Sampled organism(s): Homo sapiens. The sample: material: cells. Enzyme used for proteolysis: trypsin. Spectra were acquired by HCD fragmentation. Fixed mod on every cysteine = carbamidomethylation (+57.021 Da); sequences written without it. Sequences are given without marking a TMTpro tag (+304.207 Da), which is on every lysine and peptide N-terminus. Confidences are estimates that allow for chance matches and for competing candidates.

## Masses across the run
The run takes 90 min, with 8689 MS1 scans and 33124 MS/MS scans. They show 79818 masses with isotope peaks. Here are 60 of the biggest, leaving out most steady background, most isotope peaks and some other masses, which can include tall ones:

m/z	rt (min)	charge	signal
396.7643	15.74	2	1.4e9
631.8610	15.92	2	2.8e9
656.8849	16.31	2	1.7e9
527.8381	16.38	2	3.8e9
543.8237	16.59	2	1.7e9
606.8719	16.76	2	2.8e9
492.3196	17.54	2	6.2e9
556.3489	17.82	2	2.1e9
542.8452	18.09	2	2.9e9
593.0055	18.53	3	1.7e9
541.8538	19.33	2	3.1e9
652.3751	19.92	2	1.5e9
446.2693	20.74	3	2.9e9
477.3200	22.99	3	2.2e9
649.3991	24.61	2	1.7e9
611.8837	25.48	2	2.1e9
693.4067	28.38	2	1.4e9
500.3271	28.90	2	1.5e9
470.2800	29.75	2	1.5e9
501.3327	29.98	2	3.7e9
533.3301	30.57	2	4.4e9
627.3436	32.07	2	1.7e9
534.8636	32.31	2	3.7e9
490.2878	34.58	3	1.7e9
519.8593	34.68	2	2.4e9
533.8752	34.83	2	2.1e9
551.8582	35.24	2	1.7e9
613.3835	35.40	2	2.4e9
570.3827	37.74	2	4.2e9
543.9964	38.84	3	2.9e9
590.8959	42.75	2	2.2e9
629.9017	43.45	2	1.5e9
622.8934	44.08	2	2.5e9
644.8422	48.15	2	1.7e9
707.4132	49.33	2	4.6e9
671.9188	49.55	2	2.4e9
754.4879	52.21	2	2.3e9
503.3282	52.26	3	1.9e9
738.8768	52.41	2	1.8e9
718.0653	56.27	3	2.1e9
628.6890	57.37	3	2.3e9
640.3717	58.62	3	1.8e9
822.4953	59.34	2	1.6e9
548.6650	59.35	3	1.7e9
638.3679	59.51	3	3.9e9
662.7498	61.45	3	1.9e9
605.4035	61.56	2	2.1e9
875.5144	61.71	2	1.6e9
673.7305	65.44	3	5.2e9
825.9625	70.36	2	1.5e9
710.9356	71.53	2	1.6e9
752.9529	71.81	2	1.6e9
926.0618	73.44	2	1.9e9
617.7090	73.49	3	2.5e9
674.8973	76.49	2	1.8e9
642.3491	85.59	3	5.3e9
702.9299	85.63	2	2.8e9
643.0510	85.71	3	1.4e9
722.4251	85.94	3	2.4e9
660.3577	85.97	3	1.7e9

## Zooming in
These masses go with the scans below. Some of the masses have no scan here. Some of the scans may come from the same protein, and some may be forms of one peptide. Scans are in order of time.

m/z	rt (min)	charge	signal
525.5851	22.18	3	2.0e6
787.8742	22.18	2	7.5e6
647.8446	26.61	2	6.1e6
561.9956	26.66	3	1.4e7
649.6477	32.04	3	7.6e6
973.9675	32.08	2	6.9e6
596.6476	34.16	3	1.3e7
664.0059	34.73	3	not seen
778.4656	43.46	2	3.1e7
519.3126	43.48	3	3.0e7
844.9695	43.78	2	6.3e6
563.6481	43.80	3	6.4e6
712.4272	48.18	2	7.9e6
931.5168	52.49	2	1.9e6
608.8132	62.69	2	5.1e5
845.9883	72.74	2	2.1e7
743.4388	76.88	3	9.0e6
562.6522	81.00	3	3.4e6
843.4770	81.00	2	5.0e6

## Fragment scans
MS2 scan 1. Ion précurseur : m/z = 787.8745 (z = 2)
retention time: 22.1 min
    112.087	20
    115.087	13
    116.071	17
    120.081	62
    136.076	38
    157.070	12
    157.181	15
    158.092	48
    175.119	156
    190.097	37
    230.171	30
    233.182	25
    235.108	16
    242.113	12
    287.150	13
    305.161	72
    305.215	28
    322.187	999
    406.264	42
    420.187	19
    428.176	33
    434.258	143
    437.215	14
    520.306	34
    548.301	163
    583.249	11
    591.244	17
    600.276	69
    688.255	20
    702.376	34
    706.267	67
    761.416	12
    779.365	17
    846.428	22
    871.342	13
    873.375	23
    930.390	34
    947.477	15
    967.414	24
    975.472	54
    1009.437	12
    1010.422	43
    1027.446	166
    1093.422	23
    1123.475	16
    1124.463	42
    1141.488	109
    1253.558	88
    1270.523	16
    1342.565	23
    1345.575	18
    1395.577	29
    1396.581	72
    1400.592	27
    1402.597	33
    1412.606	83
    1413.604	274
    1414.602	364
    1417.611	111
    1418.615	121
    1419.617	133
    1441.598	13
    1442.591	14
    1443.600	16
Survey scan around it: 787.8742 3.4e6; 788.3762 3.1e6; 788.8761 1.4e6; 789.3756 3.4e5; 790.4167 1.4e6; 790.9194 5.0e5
Putative peptide: ENPGSGEYDFR (99%)
Protein: Mitochondrial import inner membrane translocase subunit Tim21 (TIMM21, Q9BVV7)
Matched peaks:
112.087	imm(R-17)
120.081	imm(F)
136.076	imm(Y)
158.092	y1-17
175.119	y1
242.113	PGS internal
305.161	y2-17
305.215	tag ion
322.187	y2
406.264	a1
420.187	y3-17
428.176	PGSGE internal
434.258	b1
437.215	y3
520.306	a2
548.301	b2
583.249	y4-17
591.244	PGSGEY internal
600.276	y4
702.376	b4
779.365	p-17(2+)
846.428	b6
873.375	y7
930.390	y8
947.477	a7
975.472	b7
1009.437	y9-18
1010.422	y9-17
1027.446	y9
1123.475	y10-18
1124.463	y10-17
1141.488	y10
1253.558	b9

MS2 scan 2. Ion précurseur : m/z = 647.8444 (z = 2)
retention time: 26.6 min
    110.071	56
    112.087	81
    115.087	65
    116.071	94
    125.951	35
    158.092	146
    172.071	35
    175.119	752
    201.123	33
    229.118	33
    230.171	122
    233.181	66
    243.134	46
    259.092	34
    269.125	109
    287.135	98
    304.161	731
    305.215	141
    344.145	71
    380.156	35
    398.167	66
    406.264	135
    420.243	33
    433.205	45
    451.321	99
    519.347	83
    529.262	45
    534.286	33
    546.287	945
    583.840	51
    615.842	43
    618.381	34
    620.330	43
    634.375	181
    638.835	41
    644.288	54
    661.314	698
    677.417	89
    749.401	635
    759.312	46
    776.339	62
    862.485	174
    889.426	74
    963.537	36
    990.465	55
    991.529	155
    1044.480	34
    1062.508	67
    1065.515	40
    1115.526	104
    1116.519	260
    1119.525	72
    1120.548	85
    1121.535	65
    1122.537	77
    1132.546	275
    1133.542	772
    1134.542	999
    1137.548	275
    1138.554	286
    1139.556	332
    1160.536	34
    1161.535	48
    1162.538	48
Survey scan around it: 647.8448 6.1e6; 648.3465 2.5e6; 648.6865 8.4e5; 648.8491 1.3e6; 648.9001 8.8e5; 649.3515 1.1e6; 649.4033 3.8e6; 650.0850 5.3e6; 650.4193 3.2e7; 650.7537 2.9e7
Putative peptide: TIDDLEER (90%) / TLDDLEER (5%)
Leucine and isoleucine cannot be told apart here.
Protein: Isoform 3 of Tropomyosin alpha-3 chain (TPM3, P06753-3) (or a close relative)
Matched peaks under the best match:
112.087	imm(R-17)
158.092	y1-17
175.119	y1
201.123	ID-28 internal
229.118	ID internal
243.134	LE internal
259.092	EE internal
287.135	y2-17
304.161	y2
305.215	tag ion
344.145	IDD internal
406.264	b1
433.205	y3
519.347	b2
529.262	y4-17
546.287	y4
634.375	b3
638.835	p-18(2+)
644.288	y5-17
661.314	y5
749.401	b4
759.312	y6-17
776.339	y6
862.485	b5
889.426	y7
963.537	a6
991.529	b6

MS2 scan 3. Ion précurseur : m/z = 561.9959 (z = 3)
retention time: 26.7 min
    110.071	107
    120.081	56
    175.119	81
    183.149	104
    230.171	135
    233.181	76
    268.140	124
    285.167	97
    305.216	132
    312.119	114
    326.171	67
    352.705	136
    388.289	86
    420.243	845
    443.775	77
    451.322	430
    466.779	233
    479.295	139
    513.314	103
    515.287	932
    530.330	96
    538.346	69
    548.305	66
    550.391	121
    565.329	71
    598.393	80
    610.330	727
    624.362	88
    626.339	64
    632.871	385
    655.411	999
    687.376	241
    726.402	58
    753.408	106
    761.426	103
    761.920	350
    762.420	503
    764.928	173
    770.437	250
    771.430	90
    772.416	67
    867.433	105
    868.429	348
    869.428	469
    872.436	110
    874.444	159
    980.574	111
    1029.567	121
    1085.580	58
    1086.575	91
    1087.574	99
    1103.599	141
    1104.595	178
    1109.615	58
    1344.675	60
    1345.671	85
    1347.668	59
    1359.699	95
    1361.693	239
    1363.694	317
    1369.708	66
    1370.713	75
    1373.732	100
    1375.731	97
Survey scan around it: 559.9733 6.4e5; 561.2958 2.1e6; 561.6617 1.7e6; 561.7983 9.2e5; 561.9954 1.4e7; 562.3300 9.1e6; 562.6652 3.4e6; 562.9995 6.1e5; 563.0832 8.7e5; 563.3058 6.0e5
Putative peptide: DQRPLN(+0.98)GFK (99%)
Protein: MMS19 nucleotide excision repair protein homolog (MMS19, Q96T76)
Matched peaks:
120.081	imm(F)
285.167	QR internal
305.216	tag ion
326.171	PLN(+0.98) internal
352.705	b3(2+)
420.243	b1
451.322	y1
515.287	b6(2+)
548.305	b2
598.393	y2
624.362	y8-17(2+)
632.871	y8(2+)
655.411	y3
687.376	b3-17
753.408	y4-17
770.437	y4
980.574	y6
1029.567	b6

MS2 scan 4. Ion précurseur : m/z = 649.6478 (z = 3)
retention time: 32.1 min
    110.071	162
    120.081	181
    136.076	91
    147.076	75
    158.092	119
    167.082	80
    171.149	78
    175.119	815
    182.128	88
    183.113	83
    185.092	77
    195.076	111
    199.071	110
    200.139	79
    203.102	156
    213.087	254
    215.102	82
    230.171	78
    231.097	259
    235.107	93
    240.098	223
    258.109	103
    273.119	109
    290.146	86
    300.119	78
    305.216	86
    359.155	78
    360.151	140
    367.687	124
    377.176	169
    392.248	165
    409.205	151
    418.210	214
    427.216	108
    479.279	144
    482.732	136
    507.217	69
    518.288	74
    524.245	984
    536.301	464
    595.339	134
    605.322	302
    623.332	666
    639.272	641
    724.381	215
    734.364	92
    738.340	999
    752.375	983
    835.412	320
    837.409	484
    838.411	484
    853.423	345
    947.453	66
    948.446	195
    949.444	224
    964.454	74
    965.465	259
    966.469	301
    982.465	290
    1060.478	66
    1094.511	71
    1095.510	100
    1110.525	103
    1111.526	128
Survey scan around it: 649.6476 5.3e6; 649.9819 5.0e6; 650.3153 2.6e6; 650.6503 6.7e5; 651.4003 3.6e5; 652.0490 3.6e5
Putative peptide: SSGSETEQVVDFSDR (99%)
Protein: Histone acetyltransferase KAT7 (KAT7, O95251)
Matched peaks:
120.081	imm(F)
158.092	y1-17
175.119	y1
203.102	ET-28 internal
213.087	ET-18 internal
215.102	VD internal
231.097	ET internal
235.107	FS internal
240.098	EQ-18 internal
258.109	EQ internal
273.119	y2-17
290.146	y2
305.216	tag ion
359.155	TEQ internal
360.151	y3-17
377.176	y3
392.248	b1
479.279	b2
507.217	y4-17
518.288	b3-18
524.245	y4
536.301	b3
595.339	a4
605.322	b4-18
623.332	b4
639.272	y5
724.381	a5
734.364	b5-18
738.340	y6
752.375	b5
835.412	b6-18
837.409	y7
838.411	y7 M+1
853.423	b6
947.453	y8-18
948.446	y8-17
949.444	y8-17 M+1
964.454	b7-18
965.465	y8
966.469	y8 M+1
982.465	b7
1094.511	y9
1110.525	b8
1111.526	b8 M+1

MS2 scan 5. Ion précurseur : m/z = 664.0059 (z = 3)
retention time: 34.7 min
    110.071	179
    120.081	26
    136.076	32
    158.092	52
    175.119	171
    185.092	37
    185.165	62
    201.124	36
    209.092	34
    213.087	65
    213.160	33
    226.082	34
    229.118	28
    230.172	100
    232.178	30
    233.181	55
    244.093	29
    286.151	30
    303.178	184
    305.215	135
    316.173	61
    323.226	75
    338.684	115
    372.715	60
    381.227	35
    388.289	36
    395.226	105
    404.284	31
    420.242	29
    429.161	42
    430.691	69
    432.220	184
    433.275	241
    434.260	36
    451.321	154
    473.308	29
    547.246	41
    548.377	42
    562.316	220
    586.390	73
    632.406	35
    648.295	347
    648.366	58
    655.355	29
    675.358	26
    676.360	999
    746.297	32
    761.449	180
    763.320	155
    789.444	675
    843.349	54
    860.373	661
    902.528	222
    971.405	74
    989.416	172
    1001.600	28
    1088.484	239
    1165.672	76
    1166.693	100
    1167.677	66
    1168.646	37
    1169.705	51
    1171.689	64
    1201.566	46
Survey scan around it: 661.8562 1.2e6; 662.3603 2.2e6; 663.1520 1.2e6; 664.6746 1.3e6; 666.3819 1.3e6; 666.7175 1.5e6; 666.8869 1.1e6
Putative peptide: QENILVEPDTDEQR (99%)
Protein: DNA replication complex GINS protein SLD5 (GINS4, Q9BRT9)
Matched peaks:
158.092	y1-17
175.119	y1
185.092	PD-28 internal
185.165	LV-28 internal
201.124	VE-28 internal
213.087	PD internal
213.160	LV internal
226.082	EN-18 internal
229.118	VE internal
244.093	EN internal
286.151	y2-17
303.178	y2
305.215	tag ion
429.161	PDTD internal
430.691	y7(2+)
432.220	y3
433.275	b1
547.246	y4
562.316	b2
648.295	y5
648.366	a3
676.360	b3
746.297	y6-17
761.449	a4
763.320	y6
789.444	b4
843.349	y7-17
860.373	y7
902.528	b5
971.405	y8-18
989.416	y8
1001.600	b6
1088.484	y9
1201.566	y10

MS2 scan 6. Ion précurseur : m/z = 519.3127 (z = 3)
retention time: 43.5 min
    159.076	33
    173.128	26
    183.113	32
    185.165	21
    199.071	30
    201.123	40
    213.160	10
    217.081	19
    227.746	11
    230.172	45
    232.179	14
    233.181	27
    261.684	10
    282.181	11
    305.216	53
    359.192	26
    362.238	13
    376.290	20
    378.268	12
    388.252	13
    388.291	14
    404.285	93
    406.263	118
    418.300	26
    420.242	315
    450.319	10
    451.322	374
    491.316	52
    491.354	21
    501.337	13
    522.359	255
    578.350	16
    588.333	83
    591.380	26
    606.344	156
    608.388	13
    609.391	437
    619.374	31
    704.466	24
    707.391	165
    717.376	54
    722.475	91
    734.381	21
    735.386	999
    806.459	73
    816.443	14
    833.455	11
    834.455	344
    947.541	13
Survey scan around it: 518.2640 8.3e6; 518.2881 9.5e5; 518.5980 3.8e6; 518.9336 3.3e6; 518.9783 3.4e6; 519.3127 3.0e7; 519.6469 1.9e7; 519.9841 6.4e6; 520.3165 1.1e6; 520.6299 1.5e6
Putative peptide: VDSEVLSAK (99%)
Protein: MMS19 nucleotide excision repair protein homolog (MMS19, Q96T76)
Matched peaks:
159.076	SA internal
173.128	LS-28 internal
183.113	LS-18 internal
185.165	VL-28 internal
199.071	SE-18 internal
201.123	LS internal
213.160	VL internal
217.081	SE internal
261.684	y2(2+)
305.216	tag ion
376.290	a1
404.285	b1
451.322	y1
491.316	a2
522.359	y2
578.350	a3
588.333	b3-18
591.380	y3-18
606.344	b3
609.391	y3
704.466	y4-18
707.391	a4
717.376	b4-18
722.475	y4
735.386	b4
806.459	a5
816.443	b5-18
834.455	b5
947.541	b6

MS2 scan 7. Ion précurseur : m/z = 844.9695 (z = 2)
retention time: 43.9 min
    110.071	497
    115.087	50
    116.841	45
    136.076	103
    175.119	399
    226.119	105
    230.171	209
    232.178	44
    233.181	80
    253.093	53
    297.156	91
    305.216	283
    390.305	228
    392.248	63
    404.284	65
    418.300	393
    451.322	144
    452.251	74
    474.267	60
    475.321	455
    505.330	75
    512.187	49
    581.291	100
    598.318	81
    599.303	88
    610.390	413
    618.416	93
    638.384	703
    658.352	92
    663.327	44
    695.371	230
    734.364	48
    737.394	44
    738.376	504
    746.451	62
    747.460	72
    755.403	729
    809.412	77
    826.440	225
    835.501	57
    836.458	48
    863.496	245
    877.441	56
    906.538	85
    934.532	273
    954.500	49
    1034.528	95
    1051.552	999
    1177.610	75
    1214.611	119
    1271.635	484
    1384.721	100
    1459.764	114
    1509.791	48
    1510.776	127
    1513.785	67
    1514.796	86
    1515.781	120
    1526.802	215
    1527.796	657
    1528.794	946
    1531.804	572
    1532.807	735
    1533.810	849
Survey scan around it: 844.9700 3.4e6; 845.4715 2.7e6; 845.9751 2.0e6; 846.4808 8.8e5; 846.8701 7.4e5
Putative peptide: LGYPQAPPSGLER (99%)
Protein: Kin of IRRE-like protein 1 (KIRREL1, Q96J84)
Matched peaks:
136.076	imm(Y)
175.119	y1
226.119	PQ internal
297.156	PQA internal
305.216	tag ion
390.305	a1
418.300	b1
452.251	PPSGL internal
474.267	y4
475.321	b2
581.291	PPSGLE internal
599.303	y11-17(2+)
610.390	a3
638.384	b3
658.352	y6
737.394	y7-18
738.376	y7-17
755.403	y7
809.412	y8-17
826.440	y8
835.501	a5
836.458	p-17(2+)
863.496	b5
906.538	a6
934.532	b6
954.500	y9
1034.528	y10-17
1051.552	y10
1214.611	y11
1271.635	y12

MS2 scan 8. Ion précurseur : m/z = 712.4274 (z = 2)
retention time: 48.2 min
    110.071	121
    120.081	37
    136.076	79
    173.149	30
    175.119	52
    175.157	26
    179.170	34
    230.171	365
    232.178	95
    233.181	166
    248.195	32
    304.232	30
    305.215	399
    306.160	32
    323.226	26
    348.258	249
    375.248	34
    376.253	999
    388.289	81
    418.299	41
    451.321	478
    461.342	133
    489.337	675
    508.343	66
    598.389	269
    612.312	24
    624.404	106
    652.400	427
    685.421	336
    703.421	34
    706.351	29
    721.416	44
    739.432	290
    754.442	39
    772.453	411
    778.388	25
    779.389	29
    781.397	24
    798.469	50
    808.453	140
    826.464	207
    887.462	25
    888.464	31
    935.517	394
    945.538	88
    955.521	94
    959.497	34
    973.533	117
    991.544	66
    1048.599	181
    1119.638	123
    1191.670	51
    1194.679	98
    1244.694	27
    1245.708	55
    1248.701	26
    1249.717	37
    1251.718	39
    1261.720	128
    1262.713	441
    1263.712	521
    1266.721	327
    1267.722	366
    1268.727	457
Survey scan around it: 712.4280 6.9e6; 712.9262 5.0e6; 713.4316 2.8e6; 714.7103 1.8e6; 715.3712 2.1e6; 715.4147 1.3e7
Putative peptide: AIYSSFK (99%)
Protein: Kin of IRRE-like protein 1 (KIRREL1, Q96J84)
Matched peaks:
120.081	imm(F)
136.076	imm(Y)
305.215	tag ion
348.258	a1
376.253	b1
451.321	y1
461.342	a2
489.337	b2
598.389	y2
624.404	a3
652.400	b3
685.421	y3
703.421	p-18(2+)
721.416	b4-18
739.432	b4
754.442	y4-18
772.453	y4
798.469	a5
808.453	b5-18
826.464	b5
935.517	y5
945.538	a6
955.521	b6-18
973.533	b6
1048.599	y6

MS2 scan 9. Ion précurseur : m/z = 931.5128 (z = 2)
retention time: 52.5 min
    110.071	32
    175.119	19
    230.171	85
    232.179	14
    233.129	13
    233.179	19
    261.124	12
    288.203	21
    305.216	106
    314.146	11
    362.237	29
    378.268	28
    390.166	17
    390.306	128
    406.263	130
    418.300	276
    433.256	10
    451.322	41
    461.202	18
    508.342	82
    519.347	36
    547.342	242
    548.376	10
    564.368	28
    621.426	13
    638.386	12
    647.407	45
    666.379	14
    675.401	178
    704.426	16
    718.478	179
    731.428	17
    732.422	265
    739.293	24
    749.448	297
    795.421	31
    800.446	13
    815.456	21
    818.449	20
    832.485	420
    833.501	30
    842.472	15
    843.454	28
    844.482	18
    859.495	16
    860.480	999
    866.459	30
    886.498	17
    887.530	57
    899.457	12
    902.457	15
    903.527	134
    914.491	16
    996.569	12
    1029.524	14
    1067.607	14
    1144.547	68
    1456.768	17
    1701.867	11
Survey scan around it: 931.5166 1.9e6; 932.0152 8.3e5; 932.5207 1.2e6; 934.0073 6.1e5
Putative peptide: TPYEAYDPIGK (99%)
Protein: Kin of IRRE-like protein 1 (KIRREL1, Q96J84)
Matched peaks:
305.216	tag ion
378.268	a1
406.263	b1
451.322	y1
508.342	y2
621.426	y3
638.386	a3
666.379	b3
718.478	y4
795.421	b4
833.501	y5
866.459	b5
996.569	y6
1029.524	b6
1067.607	y7
1144.547	b7
1456.768	y10

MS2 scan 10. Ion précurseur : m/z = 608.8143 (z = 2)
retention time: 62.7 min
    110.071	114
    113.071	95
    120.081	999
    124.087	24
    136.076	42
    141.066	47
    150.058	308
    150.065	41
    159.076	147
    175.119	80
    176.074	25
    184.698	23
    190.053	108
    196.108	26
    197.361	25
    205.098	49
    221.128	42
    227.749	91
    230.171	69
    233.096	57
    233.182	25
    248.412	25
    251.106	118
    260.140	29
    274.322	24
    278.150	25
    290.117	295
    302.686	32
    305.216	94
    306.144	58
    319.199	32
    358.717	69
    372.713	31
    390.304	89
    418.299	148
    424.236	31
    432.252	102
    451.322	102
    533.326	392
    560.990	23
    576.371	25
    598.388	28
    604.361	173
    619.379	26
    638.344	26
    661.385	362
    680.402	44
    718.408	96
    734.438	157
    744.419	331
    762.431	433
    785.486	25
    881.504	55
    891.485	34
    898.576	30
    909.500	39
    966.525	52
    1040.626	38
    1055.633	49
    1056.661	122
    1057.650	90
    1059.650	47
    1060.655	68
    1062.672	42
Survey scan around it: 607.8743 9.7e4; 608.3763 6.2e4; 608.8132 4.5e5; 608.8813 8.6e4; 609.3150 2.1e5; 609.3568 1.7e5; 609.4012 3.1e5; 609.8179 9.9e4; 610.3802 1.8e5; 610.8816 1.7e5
Putative peptide: LDAGTFGTM (99%)
Protein: 2-hydroxyacyl-CoA lyase 1 (HACL1, Q9UJ83)
Matched peaks:
120.081	imm(F)
141.066	GT-18 internal
150.058	y1
159.076	GT internal
205.098	FG internal
233.096	y2-18
251.106	y2
290.117	y3-18
305.216	tag ion
306.144	GTF internal
390.304	a1
418.299	b1
533.326	b2
576.371	a3
604.361	b3
661.385	b4
734.438	a5
744.419	b5-18
762.431	b5
881.504	a6
891.485	b6-18
909.500	b6
966.525	b7

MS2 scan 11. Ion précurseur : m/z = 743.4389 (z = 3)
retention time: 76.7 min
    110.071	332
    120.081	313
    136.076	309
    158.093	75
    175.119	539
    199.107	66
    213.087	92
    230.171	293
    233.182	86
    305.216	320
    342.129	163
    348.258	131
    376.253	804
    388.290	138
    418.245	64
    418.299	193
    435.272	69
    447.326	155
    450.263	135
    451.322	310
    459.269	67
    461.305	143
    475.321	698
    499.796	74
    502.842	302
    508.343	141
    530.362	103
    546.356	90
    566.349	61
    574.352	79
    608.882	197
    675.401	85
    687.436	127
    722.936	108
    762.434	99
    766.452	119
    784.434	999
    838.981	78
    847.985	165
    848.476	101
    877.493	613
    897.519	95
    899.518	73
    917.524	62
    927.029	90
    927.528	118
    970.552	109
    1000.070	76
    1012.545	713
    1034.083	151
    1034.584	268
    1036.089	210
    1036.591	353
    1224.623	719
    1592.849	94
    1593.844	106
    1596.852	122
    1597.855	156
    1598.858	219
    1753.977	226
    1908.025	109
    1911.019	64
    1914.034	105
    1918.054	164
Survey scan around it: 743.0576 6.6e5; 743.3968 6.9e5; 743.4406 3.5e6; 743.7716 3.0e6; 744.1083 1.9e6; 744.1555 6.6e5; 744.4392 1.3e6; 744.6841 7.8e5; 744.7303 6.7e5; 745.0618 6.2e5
Putative peptide: AVPKPDLDSYVFLR (99%)
Protein: DNA replication complex GINS protein SLD5 (GINS4, Q9BRT9)
Matched peaks:
120.081	imm(F)
136.076	imm(Y)
158.093	y1-17
175.119	y1
213.087	PD internal
305.216	tag ion
348.258	a1
376.253	b1
418.245	y3-17
435.272	y3
447.326	a2
475.321	b2
502.842	b4(2+)
530.362	PK internal
608.882	b6(2+)
722.936	b8(2+)
766.452	b9(2+)
784.434	y6
838.981	b10-18(2+)
847.985	b10(2+)
877.493	y12(2+)
897.519	b11(2+)
927.029	y13(2+)
927.528	y13(2+) M+1
970.552	PKPDLD internal
1012.545	y8
1224.623	y10
1753.977	y12

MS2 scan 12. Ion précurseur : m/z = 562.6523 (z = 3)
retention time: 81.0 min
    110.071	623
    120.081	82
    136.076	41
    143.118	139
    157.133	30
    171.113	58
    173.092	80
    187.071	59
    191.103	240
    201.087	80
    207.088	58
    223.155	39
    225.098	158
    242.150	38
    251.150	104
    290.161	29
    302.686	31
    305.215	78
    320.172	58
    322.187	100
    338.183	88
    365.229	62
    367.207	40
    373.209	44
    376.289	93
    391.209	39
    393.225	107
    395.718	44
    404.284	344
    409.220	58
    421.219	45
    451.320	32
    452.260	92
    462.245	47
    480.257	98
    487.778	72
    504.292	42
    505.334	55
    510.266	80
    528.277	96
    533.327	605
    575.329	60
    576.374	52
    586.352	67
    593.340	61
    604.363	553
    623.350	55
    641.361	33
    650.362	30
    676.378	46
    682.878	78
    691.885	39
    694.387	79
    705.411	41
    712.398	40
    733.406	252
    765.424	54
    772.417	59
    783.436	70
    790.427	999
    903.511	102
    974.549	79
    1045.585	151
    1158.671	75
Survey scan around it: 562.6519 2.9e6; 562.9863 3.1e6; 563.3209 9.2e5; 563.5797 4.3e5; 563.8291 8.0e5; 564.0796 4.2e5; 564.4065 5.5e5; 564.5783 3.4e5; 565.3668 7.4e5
Putative peptide: VEAEGLAALHSLTA (99%)
Protein: MMS19 nucleotide excision repair protein homolog (MMS19, Q96T76)
Matched peaks:
110.071	imm(H)
143.118	GL-28 internal
171.113	GL internal
173.092	y2-18
187.071	EG internal
191.103	y2
201.087	EA internal
207.088	HS-18 internal
223.155	LH-28 internal
225.098	HS internal
242.150	GLA internal
251.150	LH internal
305.215	tag ion
320.172	LHS-18 internal
322.187	ALH internal
338.183	LHS internal
373.209	y4-18
376.289	a1
393.225	AALH internal
404.284	b1
409.220	ALHS internal
505.334	a2
510.266	y5-18
528.277	y5
533.327	b2
576.374	a3
586.352	b3-18
604.363	b3
623.350	y6-18
641.361	y6
682.878	b11-18(2+)
691.885	b11(2+)
694.387	y7-18
705.411	a4
712.398	y7
733.406	b4
765.424	y8-18
772.417	b5-18
783.436	y8
790.427	b5
903.511	b6
974.549	b7
1045.585	b8
1158.671	b9

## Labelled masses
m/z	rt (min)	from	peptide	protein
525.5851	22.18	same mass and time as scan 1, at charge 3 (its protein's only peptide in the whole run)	ENPGSGEYDFR	TIMM21 (rests on one peptide)
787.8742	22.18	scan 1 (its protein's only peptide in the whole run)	ENPGSGEYDFR	TIMM21 (rests on one peptide)
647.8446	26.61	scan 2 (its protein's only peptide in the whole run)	TIDDLEER	TPM3 (or a close relative) (rests on one peptide)
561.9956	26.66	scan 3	DQRPLN(+0.98)GFK	MMS19
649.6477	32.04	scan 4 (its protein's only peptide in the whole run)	SSGSETEQVVDFSDR	KAT7 (rests on one peptide)
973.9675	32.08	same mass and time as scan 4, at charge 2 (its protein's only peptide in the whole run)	SSGSETEQVVDFSDR	KAT7 (rests on one peptide)
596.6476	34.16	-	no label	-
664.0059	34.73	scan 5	QENILVEPDTDEQR	GINS4
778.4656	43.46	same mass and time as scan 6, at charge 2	VDSEVLSAK	MMS19
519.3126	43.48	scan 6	VDSEVLSAK	MMS19
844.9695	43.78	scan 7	LGYPQAPPSGLER	KIRREL1
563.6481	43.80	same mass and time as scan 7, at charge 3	LGYPQAPPSGLER	KIRREL1
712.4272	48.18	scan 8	AIYSSFK	KIRREL1
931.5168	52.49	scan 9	TPYEAYDPIGK	KIRREL1
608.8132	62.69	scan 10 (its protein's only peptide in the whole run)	LDAGTFGTM	HACL1 (rests on one peptide)
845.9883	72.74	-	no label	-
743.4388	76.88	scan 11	AVPKPDLDSYVFLR	GINS4
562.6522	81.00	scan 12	VEAEGLAALHSLTA	MMS19
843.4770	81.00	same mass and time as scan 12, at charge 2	VEAEGLAALHSLTA	MMS19

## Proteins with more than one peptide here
- Scans 3, 6 and 12: 3 peptides of MMS19 nucleotide excision repair protein homolog (MMS19, Q96T76). These scans cover residues 267-275, 317-330 and 433-441 of its 1030 residues.
- Scans 5 and 11: 2 peptides of DNA replication complex GINS protein SLD5 (GINS4, Q9BRT9). These scans cover residues 161-174 and 179-192 of its 223 residues.
- Scans 7, 8 and 9: 3 peptides of Kin of IRRE-like protein 1 (KIRREL1, Q96J84). These scans cover residues 570-576 and 706-729 of its 757 residues.